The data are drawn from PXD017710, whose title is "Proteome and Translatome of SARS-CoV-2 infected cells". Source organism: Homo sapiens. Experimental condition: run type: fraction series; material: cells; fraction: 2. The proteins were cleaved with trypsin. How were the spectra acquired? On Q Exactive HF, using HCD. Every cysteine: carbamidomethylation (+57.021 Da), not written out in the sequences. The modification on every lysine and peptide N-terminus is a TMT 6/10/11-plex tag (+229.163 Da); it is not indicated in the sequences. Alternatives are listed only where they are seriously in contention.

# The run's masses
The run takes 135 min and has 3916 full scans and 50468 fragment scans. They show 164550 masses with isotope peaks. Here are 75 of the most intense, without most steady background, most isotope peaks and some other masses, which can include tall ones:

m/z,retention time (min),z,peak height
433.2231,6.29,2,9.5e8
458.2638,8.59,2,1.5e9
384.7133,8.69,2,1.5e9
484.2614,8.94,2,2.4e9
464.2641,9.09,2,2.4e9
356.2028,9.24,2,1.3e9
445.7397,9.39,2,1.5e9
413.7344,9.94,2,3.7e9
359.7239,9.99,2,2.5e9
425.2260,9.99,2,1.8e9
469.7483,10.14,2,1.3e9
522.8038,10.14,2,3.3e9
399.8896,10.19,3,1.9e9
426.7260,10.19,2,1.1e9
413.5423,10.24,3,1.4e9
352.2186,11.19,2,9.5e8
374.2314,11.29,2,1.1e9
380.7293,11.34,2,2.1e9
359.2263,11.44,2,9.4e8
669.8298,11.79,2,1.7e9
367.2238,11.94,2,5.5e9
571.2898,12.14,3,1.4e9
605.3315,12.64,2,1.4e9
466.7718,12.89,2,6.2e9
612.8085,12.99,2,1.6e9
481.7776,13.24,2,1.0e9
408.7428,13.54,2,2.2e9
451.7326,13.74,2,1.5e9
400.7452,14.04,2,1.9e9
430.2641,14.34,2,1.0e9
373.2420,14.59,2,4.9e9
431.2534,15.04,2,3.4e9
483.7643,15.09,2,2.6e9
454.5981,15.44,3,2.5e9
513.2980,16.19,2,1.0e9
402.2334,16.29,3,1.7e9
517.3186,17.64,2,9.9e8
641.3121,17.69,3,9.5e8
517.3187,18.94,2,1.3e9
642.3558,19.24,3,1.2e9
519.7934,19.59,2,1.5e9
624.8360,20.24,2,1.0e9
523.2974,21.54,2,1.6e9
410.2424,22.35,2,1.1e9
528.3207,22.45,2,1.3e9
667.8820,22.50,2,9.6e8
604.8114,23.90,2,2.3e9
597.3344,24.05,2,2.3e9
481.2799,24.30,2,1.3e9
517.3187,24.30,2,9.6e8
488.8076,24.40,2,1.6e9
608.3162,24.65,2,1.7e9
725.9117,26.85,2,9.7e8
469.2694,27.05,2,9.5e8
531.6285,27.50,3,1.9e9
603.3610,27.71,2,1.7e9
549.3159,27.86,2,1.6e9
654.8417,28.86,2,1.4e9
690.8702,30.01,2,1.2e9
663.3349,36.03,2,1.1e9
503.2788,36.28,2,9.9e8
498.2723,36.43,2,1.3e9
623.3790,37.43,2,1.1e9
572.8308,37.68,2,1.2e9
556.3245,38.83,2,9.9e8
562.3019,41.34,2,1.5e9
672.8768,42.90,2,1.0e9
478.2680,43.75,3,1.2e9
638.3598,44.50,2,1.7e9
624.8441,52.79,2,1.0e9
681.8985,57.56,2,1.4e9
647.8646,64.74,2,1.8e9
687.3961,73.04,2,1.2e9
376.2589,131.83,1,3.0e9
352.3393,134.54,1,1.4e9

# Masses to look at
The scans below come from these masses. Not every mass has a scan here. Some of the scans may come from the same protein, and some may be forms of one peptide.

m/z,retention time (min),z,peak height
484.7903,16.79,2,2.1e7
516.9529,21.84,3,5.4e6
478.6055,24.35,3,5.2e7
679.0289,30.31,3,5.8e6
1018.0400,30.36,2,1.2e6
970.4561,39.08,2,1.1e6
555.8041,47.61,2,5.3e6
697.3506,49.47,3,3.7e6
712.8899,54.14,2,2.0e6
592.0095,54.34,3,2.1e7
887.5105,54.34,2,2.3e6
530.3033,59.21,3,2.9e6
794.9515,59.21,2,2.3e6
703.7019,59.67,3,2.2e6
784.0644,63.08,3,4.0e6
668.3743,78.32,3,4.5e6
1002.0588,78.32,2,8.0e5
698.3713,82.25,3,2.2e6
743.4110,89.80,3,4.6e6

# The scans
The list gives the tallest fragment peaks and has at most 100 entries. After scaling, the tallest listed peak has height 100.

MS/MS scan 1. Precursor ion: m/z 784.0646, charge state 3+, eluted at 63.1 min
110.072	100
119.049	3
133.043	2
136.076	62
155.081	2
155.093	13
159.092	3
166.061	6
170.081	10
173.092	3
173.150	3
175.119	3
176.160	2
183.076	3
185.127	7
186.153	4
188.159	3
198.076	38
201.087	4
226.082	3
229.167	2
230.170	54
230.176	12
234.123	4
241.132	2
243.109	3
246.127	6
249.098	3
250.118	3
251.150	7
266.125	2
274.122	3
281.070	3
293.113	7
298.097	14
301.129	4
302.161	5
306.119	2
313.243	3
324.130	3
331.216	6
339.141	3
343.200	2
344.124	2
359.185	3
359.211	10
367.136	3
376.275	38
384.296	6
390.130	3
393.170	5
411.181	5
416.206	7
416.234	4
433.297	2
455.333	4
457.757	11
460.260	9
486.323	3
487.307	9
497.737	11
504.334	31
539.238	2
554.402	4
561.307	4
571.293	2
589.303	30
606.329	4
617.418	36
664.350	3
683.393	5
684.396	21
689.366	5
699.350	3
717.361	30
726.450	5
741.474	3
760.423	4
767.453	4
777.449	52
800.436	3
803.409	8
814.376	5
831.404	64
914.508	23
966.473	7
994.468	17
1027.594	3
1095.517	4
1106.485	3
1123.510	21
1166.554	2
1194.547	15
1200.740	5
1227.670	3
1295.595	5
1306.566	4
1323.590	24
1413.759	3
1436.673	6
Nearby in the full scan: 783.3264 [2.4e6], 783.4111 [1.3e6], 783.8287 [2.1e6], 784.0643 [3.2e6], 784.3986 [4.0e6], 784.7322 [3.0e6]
Top hit: ETEQNYEAEIHCLQK (firm, 99%)
Assigned peaks: 376.275 = y1, 504.334 = y2, 617.418 = y3, 777.449 = y4, 914.508 = y5, 457.757 = y5++, 1027.594 = y6, 1227.670 = y8, 359.211 = b1, 460.260 = b2, 589.303 = b3, 717.361 = b4, 831.404 = b5, 994.468 = b6, 1123.510 = b7, 1194.547 = b8, 1323.590 = b9, 1436.673 = b10, 486.323 = y2-H2O, 487.307 = y2-NH3, 760.423 = y4-NH3, 571.293 = b3-H2O, 699.350 = b4-H2O, 814.376 = b5-NH3, 1106.485 = b7-NH3, 1306.566 = b9-NH3, 331.216 = a1, 561.307 = a3, 689.366 = a4, 803.409 = a5, 966.473 = a6, 1095.517 = a7, 1166.554 = a8, 1295.595 = a9, 173.092 = internal-EA-CO, 183.076 = internal-EA-H2O, 201.087 = internal-EA, 243.109 = internal-QN, 246.127 = internal-CL-CO, 251.150 = internal-IH, 274.122 = internal-CL, 293.113 = internal-YE, 298.097 = internal-HC, 411.181 = internal-IHC, 539.238 = internal-HCLQ, 110.072 = immonium H, 133.043 = immonium C(cam), 136.076 = immonium Y, 230.170 = cleaved tag

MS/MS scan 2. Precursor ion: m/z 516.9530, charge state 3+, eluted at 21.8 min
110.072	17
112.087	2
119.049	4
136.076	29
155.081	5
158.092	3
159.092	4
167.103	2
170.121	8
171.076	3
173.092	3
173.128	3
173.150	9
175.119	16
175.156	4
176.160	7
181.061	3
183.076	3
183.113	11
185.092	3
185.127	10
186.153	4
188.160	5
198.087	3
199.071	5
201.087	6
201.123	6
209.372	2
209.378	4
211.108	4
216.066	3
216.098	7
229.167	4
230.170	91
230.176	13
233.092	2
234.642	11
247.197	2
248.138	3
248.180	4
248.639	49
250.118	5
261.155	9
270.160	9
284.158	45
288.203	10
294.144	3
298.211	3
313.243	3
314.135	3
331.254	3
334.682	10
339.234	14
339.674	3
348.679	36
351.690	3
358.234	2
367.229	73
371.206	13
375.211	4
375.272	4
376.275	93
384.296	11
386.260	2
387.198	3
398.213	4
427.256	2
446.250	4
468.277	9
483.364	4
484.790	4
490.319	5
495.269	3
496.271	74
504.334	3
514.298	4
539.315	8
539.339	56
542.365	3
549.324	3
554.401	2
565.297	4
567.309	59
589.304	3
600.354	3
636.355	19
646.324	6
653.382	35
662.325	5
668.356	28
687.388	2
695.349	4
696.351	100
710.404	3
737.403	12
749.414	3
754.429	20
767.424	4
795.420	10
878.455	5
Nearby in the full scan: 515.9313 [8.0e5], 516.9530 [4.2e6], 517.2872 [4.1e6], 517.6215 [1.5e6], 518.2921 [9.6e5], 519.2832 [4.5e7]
Top hit: HEAEVTNYK (firm, 99%)
Assigned peaks: 376.275 = y1, 539.339 = y2, 653.382 = y3, 754.429 = y4, 427.256 = y5++, 367.229 = b1, 496.271 = b2, 248.639 = b2++, 567.309 = b3, 284.158 = b3++, 696.351 = b4, 348.679 = b4++, 795.420 = b5, 398.213 = b5++, 636.355 = y3-NH3, 737.403 = y4-NH3, 339.674 = b4-H2O++, 878.455 = b6-H2O, 339.234 = a1, 468.277 = a2, 539.315 = a3, 668.356 = a4, 767.424 = a5, 173.092 = internal-EA-CO, 173.128 = internal-VT-CO, 183.076 = internal-EA-H2O, 183.113 = internal-VT-H2O, 198.087 = internal-TN-H2O, 201.087 = internal-EA, 201.123 = internal-VT, 216.098 = internal-TN, 110.072 = immonium H, 136.076 = immonium Y, 230.170 = cleaved tag

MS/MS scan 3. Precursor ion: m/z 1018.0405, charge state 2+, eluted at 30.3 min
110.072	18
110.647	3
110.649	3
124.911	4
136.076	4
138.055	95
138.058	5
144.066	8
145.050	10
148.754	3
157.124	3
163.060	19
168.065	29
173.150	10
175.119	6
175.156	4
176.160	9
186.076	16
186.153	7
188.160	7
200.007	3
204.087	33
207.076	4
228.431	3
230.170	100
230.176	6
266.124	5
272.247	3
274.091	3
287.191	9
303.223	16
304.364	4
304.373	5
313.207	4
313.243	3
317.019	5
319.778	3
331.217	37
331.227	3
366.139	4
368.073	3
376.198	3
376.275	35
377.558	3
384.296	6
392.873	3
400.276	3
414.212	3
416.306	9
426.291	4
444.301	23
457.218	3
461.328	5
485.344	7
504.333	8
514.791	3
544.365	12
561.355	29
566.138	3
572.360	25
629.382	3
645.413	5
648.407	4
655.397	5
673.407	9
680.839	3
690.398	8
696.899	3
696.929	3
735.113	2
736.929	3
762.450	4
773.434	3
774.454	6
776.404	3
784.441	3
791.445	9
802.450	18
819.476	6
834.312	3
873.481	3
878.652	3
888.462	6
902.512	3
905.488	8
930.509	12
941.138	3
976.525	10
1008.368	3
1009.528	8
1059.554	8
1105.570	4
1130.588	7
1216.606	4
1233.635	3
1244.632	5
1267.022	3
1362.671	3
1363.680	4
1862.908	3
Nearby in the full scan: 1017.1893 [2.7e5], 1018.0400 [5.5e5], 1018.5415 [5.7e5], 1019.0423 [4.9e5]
Top hit: TLQTEQEANTEGQK (firm, 99%)
Assigned peaks: 376.275 = y1, 504.333 = y2, 561.355 = y3, 690.398 = y4, 791.445 = y5, 905.488 = y6, 976.525 = y7, 1105.570 = y8, 1233.635 = y9, 1362.671 = y10, 331.217 = b1, 444.301 = b2, 572.360 = b3, 673.407 = b4, 802.450 = b5, 930.509 = b6, 1059.554 = b7, 1130.588 = b8, 1244.632 = b9, 773.434 = y5-H2O, 888.462 = y6-NH3, 1216.606 = y9-NH3, 426.291 = b2-H2O, 655.397 = b4-H2O, 784.441 = b5-H2O, 303.223 = a1, 416.306 = a2, 544.365 = a3, 645.413 = a4, 774.454 = a5, 902.512 = a6, 1009.528 = precursor-NH3++, 230.170 = cleaved tag, 1363.680 = y10 isotope

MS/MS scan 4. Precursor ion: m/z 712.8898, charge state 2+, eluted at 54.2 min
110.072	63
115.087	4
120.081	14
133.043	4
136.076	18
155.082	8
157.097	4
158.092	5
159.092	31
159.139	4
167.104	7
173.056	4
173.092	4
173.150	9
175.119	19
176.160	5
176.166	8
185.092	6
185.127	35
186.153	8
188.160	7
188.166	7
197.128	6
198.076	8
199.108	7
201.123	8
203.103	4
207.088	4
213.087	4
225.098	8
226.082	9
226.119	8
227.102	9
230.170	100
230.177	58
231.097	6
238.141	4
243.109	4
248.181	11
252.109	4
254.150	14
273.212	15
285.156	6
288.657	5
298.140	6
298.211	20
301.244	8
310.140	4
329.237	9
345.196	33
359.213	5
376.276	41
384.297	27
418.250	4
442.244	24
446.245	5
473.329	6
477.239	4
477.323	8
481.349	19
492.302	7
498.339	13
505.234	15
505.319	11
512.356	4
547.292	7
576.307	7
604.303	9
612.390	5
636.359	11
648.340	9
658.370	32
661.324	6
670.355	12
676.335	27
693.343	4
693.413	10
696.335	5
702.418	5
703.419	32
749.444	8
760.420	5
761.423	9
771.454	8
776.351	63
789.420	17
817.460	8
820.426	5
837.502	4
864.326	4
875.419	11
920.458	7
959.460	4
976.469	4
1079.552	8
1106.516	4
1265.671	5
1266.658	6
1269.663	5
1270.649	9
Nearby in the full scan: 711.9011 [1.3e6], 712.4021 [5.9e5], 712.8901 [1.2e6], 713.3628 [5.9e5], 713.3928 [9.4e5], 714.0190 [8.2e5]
Top hit: DTTELMEK (good, 90%)
Assigned peaks: 376.276 = y1, 505.319 = y2, 636.359 = y3, 749.444 = y4, 345.196 = b1, 446.245 = b2, 547.292 = b3, 676.335 = b4, 789.420 = b5, 920.458 = b6, 418.250 = a2, 648.340 = a4, 761.423 = a5, 230.170 = cleaved tag

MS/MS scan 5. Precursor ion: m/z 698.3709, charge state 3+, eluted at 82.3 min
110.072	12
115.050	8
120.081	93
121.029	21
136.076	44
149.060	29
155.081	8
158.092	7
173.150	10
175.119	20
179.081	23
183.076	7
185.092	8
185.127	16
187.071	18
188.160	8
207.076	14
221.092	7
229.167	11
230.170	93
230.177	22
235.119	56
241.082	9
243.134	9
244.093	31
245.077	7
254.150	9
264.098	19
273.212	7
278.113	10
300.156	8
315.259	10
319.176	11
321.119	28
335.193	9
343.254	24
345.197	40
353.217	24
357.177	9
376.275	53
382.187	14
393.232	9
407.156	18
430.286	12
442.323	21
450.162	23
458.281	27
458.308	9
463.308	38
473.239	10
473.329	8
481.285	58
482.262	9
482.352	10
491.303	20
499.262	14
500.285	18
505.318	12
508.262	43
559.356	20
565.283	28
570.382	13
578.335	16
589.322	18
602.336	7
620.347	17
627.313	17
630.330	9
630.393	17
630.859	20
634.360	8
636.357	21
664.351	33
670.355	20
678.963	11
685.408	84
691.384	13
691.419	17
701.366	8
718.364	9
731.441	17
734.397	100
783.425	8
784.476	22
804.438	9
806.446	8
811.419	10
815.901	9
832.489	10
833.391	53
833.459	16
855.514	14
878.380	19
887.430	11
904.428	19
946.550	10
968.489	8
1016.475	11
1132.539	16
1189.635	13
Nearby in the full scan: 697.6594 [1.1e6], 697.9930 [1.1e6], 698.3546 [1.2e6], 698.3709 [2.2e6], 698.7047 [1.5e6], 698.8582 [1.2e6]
Top hit: DIMEDAIDNRLDSK (firm, 99%)
Assigned peaks: 376.275 = y1, 463.308 = y2, 578.335 = y3, 691.419 = y4, 481.285 = y6++, 630.859 = y9++, 345.197 = b1, 458.281 = b2, 589.322 = b3, 718.364 = b4, 833.391 = b5, 904.428 = b6, 1132.539 = b8, 815.901 = b12++, 430.286 = a2, 300.156 = internal-DAI, 499.262 = internal-IDNR, 230.170 = cleaved tag

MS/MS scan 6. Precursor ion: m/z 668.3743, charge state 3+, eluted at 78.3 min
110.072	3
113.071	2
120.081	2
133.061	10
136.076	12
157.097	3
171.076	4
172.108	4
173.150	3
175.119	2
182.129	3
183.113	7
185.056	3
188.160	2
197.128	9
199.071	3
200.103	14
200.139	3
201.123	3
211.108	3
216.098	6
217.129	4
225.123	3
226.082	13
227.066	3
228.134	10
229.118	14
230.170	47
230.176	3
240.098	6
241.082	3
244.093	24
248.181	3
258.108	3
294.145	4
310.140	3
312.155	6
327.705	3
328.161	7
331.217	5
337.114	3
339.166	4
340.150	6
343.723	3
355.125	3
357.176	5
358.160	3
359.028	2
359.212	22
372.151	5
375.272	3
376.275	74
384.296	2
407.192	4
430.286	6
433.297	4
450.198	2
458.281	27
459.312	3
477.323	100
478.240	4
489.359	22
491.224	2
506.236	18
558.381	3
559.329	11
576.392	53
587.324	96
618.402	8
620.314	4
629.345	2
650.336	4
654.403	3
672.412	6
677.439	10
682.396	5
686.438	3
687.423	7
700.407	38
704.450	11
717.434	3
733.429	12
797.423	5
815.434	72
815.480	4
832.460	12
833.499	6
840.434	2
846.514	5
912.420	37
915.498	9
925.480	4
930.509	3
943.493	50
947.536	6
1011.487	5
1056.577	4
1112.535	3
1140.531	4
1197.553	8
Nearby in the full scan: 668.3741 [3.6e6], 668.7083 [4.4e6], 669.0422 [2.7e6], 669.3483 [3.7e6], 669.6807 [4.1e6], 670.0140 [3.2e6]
Top hit: EVEIDQLNEQVTK (firm, 99%)
Assigned peaks: 376.275 = y1, 477.323 = y2, 576.392 = y3, 704.450 = y4, 833.499 = y5, 947.536 = y6, 359.212 = b1, 458.281 = b2, 587.324 = b3, 700.407 = b4, 815.434 = b5, 943.493 = b6, 1056.577 = b7, 459.312 = y2-H2O, 558.381 = y3-H2O, 686.438 = y4-H2O, 687.423 = y4-NH3, 343.723 = y4-H2O++, 815.480 = y5-H2O, 930.509 = y6-NH3, 682.396 = b4-H2O, 797.423 = b5-H2O, 925.480 = b6-H2O, 331.217 = a1, 430.286 = a2, 559.329 = a3, 672.412 = a4, 915.498 = a6, 183.113 = internal-VT-H2O, 200.139 = internal-LN-CO, 201.123 = internal-VT, 211.108 = internal-VE-H2O, 216.098 = internal-DQ-CO, 228.134 = internal-LN, 229.118 = internal-VE, 240.098 = internal-EQ-H2O, 244.093 = internal-DQ, 258.108 = internal-EQ, 340.150 = internal-EID-H2O, 357.176 = internal-IDQ, 358.160 = internal-EID, 372.151 = internal-NEQ, 230.170 = cleaved tag

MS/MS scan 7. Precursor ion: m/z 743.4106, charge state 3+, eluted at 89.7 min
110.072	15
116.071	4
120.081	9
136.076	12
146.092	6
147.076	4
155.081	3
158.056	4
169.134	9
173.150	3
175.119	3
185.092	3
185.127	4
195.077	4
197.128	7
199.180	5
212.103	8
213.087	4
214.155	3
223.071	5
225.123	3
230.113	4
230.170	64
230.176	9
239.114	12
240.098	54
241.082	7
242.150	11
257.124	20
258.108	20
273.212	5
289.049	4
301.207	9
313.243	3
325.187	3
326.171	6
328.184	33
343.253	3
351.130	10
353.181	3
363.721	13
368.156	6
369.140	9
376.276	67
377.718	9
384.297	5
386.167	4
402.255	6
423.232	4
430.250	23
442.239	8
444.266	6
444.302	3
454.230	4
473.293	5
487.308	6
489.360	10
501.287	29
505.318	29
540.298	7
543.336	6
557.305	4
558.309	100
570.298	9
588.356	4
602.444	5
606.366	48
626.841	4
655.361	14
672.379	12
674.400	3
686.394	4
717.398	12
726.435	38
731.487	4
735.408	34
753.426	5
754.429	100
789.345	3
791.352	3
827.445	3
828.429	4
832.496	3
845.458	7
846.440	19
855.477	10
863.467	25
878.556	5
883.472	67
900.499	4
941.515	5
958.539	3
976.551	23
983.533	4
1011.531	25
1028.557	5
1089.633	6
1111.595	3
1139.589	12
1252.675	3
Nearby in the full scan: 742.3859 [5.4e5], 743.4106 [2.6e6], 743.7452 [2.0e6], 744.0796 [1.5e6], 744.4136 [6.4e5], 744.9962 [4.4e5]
Top hit: AEAGPVEQQLLQETEK (firm, 99%)
Assigned peaks: 376.276 = y1, 505.318 = y2, 606.366 = y3, 735.408 = y4, 863.467 = y5, 976.551 = y6, 1089.633 = y7, 301.207 = b1, 430.250 = b2, 501.287 = b3, 558.309 = b4, 655.361 = b5, 754.429 = b6, 883.472 = b7, 1011.531 = b8, 1139.589 = b9, 1252.675 = b10, 487.308 = y2-H2O, 588.356 = y3-H2O, 717.398 = y4-H2O, 845.458 = y5-H2O, 846.440 = y5-NH3, 423.232 = y5-H2O++, 958.539 = y6-H2O, 827.445 = y12-NH3++, 540.298 = b4-H2O, 273.212 = a1, 402.255 = a2, 473.293 = a3, 726.435 = a6, 855.477 = a7, 983.533 = a8, 1111.595 = a9, 155.081 = internal-GP, 169.134 = internal-PV-CO, 197.128 = internal-PV, 214.155 = internal-QL-CO, 230.113 = internal-EQ-CO, 240.098 = internal-EQ-H2O, 242.150 = internal-QL, 257.124 = internal-QQ, 258.108 = internal-EQ, 325.187 = internal-AGPV, 326.171 = internal-PVE, 368.156 = internal-EQQ-H2O, 386.167 = internal-EQQ, 454.230 = internal-PVEQ, 230.170 = cleaved tag

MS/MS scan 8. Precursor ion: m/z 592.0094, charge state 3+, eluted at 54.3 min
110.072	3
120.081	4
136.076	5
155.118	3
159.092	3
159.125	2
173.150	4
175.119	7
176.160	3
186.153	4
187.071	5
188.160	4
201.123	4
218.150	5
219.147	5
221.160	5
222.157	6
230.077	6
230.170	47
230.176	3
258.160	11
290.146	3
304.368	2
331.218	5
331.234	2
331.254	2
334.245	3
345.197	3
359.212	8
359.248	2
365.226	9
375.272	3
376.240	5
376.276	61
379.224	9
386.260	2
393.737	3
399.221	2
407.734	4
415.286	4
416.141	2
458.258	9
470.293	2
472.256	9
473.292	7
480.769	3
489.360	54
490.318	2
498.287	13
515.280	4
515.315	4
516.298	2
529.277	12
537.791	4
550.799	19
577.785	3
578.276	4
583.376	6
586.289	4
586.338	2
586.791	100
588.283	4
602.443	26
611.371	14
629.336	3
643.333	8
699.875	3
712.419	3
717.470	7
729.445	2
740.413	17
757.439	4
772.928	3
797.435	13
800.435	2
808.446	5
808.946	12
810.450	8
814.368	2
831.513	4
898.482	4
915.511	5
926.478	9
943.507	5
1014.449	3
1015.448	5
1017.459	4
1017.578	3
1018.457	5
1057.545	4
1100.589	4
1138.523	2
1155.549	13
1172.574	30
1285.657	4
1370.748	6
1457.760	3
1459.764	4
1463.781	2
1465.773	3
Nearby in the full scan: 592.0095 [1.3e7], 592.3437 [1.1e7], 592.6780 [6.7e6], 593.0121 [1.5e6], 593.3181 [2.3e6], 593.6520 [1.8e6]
Top hit: ERLEGENDLLK (firm, 99%)
Assigned peaks: 376.276 = y1, 489.360 = y2, 602.443 = y3, 717.470 = y4, 831.513 = y5, 1017.578 = y7, 359.212 = b1, 515.315 = b2, 258.160 = b2++, 757.439 = b4, 379.224 = b4++, 407.734 = b5++, 943.507 = b6, 472.256 = b6++, 1057.545 = b7, 529.277 = b7++, 1172.574 = b8, 586.791 = b8++, 1285.657 = b9, 643.333 = b9++, 699.875 = b10++, 359.248 = y1-NH3, 498.287 = b2-NH3, 611.371 = b3-NH3, 740.413 = b4-NH3, 797.435 = b5-NH3, 399.221 = b5-NH3++, 926.478 = b6-NH3, 1155.549 = b8-NH3, 577.785 = b8-H2O++, 578.276 = b8-NH3++, 331.218 = a1, 729.445 = a4, 915.511 = a6, 586.338 = precursor-NH3+++, 187.071 = internal-EG, 230.077 = internal-ND, 416.141 = internal-GEND, 230.170 = cleaved tag

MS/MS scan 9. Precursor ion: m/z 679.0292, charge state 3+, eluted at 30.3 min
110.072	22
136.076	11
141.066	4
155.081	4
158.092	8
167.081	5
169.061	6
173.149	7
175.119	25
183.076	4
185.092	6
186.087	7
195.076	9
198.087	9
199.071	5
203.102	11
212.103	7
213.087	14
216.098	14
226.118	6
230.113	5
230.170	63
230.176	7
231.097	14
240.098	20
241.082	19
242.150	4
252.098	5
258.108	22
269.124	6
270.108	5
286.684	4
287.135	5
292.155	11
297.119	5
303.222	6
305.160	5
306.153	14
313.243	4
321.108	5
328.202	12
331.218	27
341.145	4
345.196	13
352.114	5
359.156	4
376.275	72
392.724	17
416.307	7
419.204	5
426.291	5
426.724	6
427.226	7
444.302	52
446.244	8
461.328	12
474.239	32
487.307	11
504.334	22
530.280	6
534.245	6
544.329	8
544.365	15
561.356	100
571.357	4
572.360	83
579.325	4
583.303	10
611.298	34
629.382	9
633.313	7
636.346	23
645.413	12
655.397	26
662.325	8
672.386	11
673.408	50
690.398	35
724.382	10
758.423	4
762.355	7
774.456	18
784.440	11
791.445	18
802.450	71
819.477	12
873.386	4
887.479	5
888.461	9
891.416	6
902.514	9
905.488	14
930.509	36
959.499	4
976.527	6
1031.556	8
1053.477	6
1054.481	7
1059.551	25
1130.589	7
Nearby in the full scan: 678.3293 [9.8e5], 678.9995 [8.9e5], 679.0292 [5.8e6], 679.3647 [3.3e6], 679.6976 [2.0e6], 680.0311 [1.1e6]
The same neutral mass as scan 3, in a different charge state and at about the same time. The peaks in common include scan 3's b8, y1, y2, y3, y4, y5, y6 and y7.
Top hit: TLQTEQEANTEGQK (firm, 99%)
Assigned peaks: 376.275 = y1, 504.334 = y2, 561.356 = y3, 690.398 = y4, 791.445 = y5, 905.488 = y6, 976.527 = y7, 331.218 = b1, 444.302 = b2, 572.360 = b3, 673.408 = b4, 802.450 = b5, 930.509 = b6, 1059.551 = b7, 1130.589 = b8, 487.307 = y2-NH3, 544.329 = y3-NH3, 672.386 = y4-H2O, 887.479 = y6-H2O, 888.461 = y6-NH3, 959.499 = y7-NH3, 426.291 = b2-H2O, 655.397 = b4-H2O, 784.440 = b5-H2O, 303.222 = a1, 416.307 = a2, 544.365 = a3, 645.413 = a4, 774.456 = a5, 902.514 = a6, 1031.556 = a7, 158.092 = internal-AN-CO, 186.087 = internal-AN, 198.087 = internal-NT-H2O, 203.102 = internal-TE-CO, 212.103 = internal-QT-H2O, 213.087 = internal-TE-H2O, 216.098 = internal-NT, 230.113 = internal-QT, 231.097 = internal-TE, 240.098 = internal-EQ-H2O, 242.150 = internal-LQ, 258.108 = internal-EQ, 269.124 = internal-ANT-H2O, 287.135 = internal-ANT, 341.145 = internal-QTE-H2O, 359.156 = internal-QTE, 230.170 = cleaved tag

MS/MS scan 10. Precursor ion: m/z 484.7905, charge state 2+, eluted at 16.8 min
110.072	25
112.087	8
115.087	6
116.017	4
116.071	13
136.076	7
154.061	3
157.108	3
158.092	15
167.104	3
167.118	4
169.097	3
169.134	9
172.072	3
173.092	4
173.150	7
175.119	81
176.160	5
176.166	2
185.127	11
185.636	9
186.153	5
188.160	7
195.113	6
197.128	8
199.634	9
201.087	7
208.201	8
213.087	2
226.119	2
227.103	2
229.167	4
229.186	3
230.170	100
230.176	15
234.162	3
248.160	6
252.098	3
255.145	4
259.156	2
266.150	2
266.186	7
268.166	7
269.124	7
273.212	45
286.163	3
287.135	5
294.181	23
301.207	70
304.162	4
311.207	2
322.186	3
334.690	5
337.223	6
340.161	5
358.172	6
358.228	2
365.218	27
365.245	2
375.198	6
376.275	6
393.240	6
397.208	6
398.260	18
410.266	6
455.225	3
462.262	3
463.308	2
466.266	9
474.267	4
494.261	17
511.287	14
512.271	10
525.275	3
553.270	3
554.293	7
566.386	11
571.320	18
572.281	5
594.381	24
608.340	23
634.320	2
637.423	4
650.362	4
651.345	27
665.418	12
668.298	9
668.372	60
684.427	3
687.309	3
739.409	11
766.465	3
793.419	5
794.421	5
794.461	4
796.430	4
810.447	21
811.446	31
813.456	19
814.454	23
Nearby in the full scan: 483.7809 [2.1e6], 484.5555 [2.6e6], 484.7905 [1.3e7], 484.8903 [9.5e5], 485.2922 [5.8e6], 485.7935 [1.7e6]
Top hit: APPVAER (firm, 99%)
Assigned peaks: 175.119 = y1, 304.162 = y2, 375.198 = y3, 474.267 = y4, 571.320 = y5, 286.163 = y5++, 668.372 = y6, 334.690 = y6++, 301.207 = b1, 398.260 = b2, 594.381 = b4, 665.418 = b5, 794.461 = b6, 157.108 = y1-H2O, 158.092 = y1-NH3, 287.135 = y2-NH3, 358.172 = y3-NH3, 554.293 = y5-NH3, 650.362 = y6-H2O, 651.345 = y6-NH3, 273.212 = a1, 566.386 = a4, 637.423 = a5, 766.465 = a6, 268.166 = internal-PVA, 294.181 = internal-PPV, 365.218 = internal-PPVA, 397.208 = internal-PVAE, 494.261 = internal-PPVAE, 112.087 = immonium R-NH3, 230.170 = cleaved tag

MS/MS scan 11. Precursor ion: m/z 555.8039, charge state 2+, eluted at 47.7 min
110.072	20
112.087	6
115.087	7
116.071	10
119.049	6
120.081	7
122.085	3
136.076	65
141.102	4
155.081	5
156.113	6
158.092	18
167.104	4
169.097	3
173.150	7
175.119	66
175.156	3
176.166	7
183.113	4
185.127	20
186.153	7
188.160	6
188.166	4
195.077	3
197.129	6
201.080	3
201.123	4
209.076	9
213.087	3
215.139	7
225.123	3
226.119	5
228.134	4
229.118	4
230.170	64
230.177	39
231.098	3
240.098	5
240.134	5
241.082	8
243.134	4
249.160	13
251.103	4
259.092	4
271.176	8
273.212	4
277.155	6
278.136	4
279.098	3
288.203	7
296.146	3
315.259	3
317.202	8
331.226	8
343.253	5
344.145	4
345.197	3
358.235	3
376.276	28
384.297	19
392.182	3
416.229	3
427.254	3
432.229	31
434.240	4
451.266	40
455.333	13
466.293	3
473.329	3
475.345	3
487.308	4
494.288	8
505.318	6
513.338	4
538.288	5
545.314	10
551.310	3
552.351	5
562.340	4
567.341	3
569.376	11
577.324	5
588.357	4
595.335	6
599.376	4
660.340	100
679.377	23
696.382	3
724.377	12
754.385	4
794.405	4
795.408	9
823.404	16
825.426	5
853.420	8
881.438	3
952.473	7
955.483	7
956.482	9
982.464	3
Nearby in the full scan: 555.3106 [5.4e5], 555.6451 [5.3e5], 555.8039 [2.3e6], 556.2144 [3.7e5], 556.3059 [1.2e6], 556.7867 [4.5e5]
Top hit: SDLDYIR (firm, 99%)
Assigned peaks: 175.119 = y1, 288.203 = y2, 451.266 = y3, 679.377 = y5, 794.405 = y6, 317.202 = b1, 432.229 = b2, 545.314 = b3, 660.340 = b4, 823.404 = b5, 158.092 = y1-NH3, 271.176 = y2-NH3, 434.240 = y3-NH3, 795.408 = a5, 344.145 = internal-DLD, 392.182 = internal-LDY, 112.087 = immonium R-NH3, 136.076 = immonium Y, 230.170 = cleaved tag

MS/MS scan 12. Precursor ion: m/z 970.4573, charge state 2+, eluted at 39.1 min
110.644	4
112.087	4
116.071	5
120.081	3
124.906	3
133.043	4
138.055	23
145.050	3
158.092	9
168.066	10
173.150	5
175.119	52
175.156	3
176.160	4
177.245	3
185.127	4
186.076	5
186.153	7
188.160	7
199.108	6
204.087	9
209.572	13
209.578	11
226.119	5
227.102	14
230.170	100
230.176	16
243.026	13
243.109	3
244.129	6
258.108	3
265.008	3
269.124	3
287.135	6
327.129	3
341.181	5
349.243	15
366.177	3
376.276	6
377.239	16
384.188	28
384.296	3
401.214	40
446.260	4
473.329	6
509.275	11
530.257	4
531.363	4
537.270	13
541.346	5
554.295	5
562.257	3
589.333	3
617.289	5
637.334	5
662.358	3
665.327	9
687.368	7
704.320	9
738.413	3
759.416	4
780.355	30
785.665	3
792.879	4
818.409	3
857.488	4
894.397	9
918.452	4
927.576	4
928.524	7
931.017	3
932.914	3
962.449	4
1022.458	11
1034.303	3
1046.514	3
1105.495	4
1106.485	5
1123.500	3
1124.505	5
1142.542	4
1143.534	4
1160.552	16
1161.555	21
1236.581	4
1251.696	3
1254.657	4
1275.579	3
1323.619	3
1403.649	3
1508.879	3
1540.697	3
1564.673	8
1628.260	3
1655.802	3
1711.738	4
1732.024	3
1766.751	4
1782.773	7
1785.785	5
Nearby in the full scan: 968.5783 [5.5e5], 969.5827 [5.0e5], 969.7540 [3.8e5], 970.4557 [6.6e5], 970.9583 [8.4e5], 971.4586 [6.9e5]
Top hit: FCQDNQTISSEPER (firm, 99%)
Assigned peaks: 175.119 = y1, 401.214 = y3, 530.257 = y4, 617.289 = y5, 704.320 = y6, 918.452 = y8, 1046.514 = y9, 1160.552 = y10, 1275.579 = y11, 1403.649 = y12, 377.239 = b1, 537.270 = b2, 665.327 = b3, 780.355 = b4, 894.397 = b5, 1022.458 = b6, 1123.500 = b7, 1236.581 = b8, 1323.619 = b9, 158.092 = y1-NH3, 287.135 = y2-NH3, 384.188 = y3-NH3, 1142.542 = y10-H2O, 1143.534 = y10-NH3, 1105.495 = b7-H2O, 1106.485 = b7-NH3, 349.243 = a1, 509.275 = a2, 637.334 = a3, 199.108 = internal-EP-CO, 227.102 = internal-EP, 243.109 = internal-NQ, 112.087 = immonium R-NH3, 120.081 = immonium F, 133.043 = immonium C(cam), 230.170 = cleaved tag, 1161.555 = y10 isotope

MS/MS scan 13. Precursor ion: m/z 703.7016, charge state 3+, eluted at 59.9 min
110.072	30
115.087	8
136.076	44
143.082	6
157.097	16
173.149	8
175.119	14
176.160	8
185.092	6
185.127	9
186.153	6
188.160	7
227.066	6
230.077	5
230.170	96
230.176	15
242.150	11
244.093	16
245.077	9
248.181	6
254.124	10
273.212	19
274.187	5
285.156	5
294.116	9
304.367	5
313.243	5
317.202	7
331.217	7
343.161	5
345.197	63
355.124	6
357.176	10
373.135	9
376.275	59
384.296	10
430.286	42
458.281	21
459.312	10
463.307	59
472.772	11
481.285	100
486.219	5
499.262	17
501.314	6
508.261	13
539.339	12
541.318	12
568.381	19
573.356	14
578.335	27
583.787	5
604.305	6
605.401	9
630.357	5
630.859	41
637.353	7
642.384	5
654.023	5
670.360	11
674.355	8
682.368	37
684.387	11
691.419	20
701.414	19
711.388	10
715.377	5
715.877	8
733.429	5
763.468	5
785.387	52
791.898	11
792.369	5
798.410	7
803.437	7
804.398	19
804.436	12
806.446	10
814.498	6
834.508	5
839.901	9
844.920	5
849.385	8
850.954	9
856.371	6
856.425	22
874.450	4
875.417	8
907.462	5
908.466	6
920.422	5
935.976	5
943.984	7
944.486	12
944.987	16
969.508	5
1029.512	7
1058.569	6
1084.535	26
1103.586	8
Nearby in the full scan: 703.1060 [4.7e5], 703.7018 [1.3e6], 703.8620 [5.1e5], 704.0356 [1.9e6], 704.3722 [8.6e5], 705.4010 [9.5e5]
Against scan 5, the neutral mass is about 15.99 Da heavier. Recurring here: that scan's b1, b2, y1, y2, y3, y4, y6++ and y9++. Moved by the same mass: scan 5's b5 to 849.385, b6 to 920.422.
Top hit: DIM(ox)EDAIDNRLDSK (firm, 99%)
Assigned peaks: 376.275 = y1, 463.307 = y2, 578.335 = y3, 691.419 = y4, 481.285 = y6++, 630.859 = y9++, 345.197 = b1, 458.281 = b2, 849.385 = b5, 920.422 = b6, 472.772 = y6-NH3++, 1058.569 = y7-H2O, 541.318 = b3-CH4SO, 670.360 = b4-CH4SO, 785.387 = b5-CH4SO, 856.425 = b6-CH4SO, 969.508 = b7-CH4SO, 1084.535 = b8-CH4SO, 317.202 = a1, 430.286 = a2, 682.368 = precursor-CH4SO+++, 343.161 = internal-IDN, 499.262 = internal-IDNR, 230.170 = cleaved tag

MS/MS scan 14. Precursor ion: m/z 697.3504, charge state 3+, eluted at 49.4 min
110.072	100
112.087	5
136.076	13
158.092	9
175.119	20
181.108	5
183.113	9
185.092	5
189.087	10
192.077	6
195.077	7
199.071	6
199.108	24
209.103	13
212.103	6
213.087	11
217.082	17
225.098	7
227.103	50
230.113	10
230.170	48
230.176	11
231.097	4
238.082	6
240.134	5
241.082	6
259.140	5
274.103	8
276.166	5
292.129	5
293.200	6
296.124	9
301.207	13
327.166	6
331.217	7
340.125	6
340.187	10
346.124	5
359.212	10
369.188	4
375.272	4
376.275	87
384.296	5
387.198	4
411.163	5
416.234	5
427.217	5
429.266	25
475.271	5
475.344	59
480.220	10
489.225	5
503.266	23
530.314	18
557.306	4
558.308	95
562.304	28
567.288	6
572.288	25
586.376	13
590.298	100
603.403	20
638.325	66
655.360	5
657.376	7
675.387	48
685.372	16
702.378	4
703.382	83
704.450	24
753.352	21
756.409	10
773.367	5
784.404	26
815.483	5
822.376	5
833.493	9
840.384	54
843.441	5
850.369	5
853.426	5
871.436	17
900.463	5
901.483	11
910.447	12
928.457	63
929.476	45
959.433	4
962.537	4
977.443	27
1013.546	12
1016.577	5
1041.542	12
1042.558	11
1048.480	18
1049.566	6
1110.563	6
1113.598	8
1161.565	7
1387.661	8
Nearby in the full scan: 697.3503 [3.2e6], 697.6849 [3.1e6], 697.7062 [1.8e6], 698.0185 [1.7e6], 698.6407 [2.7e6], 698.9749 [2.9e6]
Top hit: EGSSIPELAHSDAYQTR (firm, 99%)
Assigned peaks: 175.119 = y1, 276.166 = y2, 567.288 = y4, 638.325 = y5, 753.352 = y6, 840.384 = y7, 977.443 = y8, 489.225 = y8++, 1048.480 = y9, 1161.565 = y10, 1387.661 = y12, 359.212 = b1, 416.234 = b2, 503.266 = b3, 590.298 = b4, 703.382 = b5, 929.476 = b7, 1042.558 = b8, 1113.598 = b9, 158.092 = y1-NH3, 259.140 = y2-NH3, 387.198 = y3-NH3, 822.376 = y7-H2O, 959.433 = y8-H2O, 480.220 = y8-H2O++, 572.288 = b4-H2O, 685.372 = b5-H2O, 331.217 = a1, 475.271 = a3, 562.304 = a4, 675.387 = a5, 901.483 = a7, 181.108 = internal-AH-CO, 199.108 = internal-PE-CO, 209.103 = internal-AH, 212.103 = internal-QT-H2O, 225.098 = internal-HS, 227.103 = internal-PE, 230.113 = internal-QT, 274.103 = internal-SDA, 292.129 = internal-YQ, 340.125 = internal-HSD, 340.187 = internal-IPE, 411.163 = internal-AHSD, 427.217 = internal-SIPE, 110.072 = immonium H, 112.087 = immonium R-NH3, 136.076 = immonium Y, 230.170 = cleaved tag
Probable co-eluting peptide: AQEPESGLSEETQVK, 3+, precursor 697.37. Ions: 376.275 = y1, 429.266 = b2, 475.344 = y2, 558.308 = b3, 603.403 = y3, 655.360 = b4, 704.450 = y4, 784.404 = b5, 833.493 = y5, 871.436 = b6, 928.457 = b7, 962.537 = y6, 1041.542 = b8, 1049.566 = y7

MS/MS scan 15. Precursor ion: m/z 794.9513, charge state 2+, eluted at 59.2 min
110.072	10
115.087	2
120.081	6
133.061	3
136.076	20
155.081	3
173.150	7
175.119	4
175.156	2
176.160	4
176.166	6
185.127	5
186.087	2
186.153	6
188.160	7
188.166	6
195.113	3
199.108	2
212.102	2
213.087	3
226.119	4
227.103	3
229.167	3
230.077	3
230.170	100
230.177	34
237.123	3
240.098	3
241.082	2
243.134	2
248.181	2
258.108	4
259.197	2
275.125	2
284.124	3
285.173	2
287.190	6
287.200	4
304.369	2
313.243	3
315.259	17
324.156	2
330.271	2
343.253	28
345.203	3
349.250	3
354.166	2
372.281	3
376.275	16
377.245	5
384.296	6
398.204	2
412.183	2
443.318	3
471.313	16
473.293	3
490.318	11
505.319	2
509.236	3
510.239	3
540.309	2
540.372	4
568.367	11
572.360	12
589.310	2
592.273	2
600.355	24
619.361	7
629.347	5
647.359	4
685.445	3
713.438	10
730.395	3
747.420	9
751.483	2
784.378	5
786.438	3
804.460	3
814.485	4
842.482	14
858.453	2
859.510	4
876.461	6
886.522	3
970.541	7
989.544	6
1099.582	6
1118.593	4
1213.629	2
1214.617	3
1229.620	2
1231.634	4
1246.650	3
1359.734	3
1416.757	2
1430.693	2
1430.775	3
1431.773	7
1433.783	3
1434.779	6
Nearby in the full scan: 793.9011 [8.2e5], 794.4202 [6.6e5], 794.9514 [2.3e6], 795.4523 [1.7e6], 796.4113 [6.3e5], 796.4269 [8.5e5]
Top hit: LQELEQENK (firm, 99%)
Assigned peaks: 376.275 = y1, 490.318 = y2, 619.361 = y3, 747.420 = y4, 876.461 = y5, 989.544 = y6, 1118.593 = y7, 1246.650 = y8, 343.253 = b1, 471.313 = b2, 600.355 = b3, 713.438 = b4, 842.482 = b5, 970.541 = b6, 1099.582 = b7, 1213.629 = b8, 473.293 = y2-NH3, 730.395 = y4-NH3, 858.453 = y5-H2O, 1229.620 = y8-NH3, 315.259 = a1, 443.318 = a2, 572.360 = a3, 685.445 = a4, 814.485 = a5, 786.438 = precursor-NH3++, 230.170 = cleaved tag

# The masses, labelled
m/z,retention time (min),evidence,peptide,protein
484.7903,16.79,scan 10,APPVAER,STXBP3
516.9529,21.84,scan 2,HEAEVTNYK,AKAP9
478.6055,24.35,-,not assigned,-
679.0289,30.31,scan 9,TLQTEQEANTEGQK,AKAP9
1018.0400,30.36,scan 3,TLQTEQEANTEGQK,AKAP9
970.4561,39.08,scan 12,FCQDNQTISSEPER,AKAP9
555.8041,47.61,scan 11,SDLDYIR,AKAP9
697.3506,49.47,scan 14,EGSSIPELAHSDAYQTR,AKAP9
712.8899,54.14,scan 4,DTTELMEK,AKAP9
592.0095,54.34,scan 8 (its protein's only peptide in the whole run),ERLEGENDLLK,CALCOCO2 (rests on one peptide)
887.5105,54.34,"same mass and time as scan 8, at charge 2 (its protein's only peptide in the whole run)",ERLEGENDLLK,CALCOCO2 (rests on one peptide)
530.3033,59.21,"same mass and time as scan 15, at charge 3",LQELEQENK,AKAP9
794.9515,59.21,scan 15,LQELEQENK,AKAP9
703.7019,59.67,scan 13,DIM(ox)EDAIDNRLDSK,STXBP3
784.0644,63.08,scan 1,ETEQNYEAEIHCLQK,AKAP9
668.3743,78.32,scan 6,EVEIDQLNEQVTK,AKAP9
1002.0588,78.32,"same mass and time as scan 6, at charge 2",EVEIDQLNEQVTK,AKAP9
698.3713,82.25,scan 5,DIMEDAIDNRLDSK,STXBP3
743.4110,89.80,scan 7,AEAGPVEQQLLQETEK,AKAP9

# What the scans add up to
- Scans 1, 2, 3, 4, 6, 7, 9, 11, 12, 14 and 15: 10 peptides of A-kinase anchor protein 9 (AKAP9, Q99996). These scans cover residues 589-597, 937-944, 1356-1370, 1985-2000, 2244-2252, 2291-2303, 2570-2583, 2882-2898, 3390-3403 and 3835-3841 of its 3907 residues.
- Scans 5, 10 and 13: 2 peptides of Syntaxin-binding protein 3 (STXBP3, O00186). These scans cover residues 2-8 and 480-493 of its 592 residues.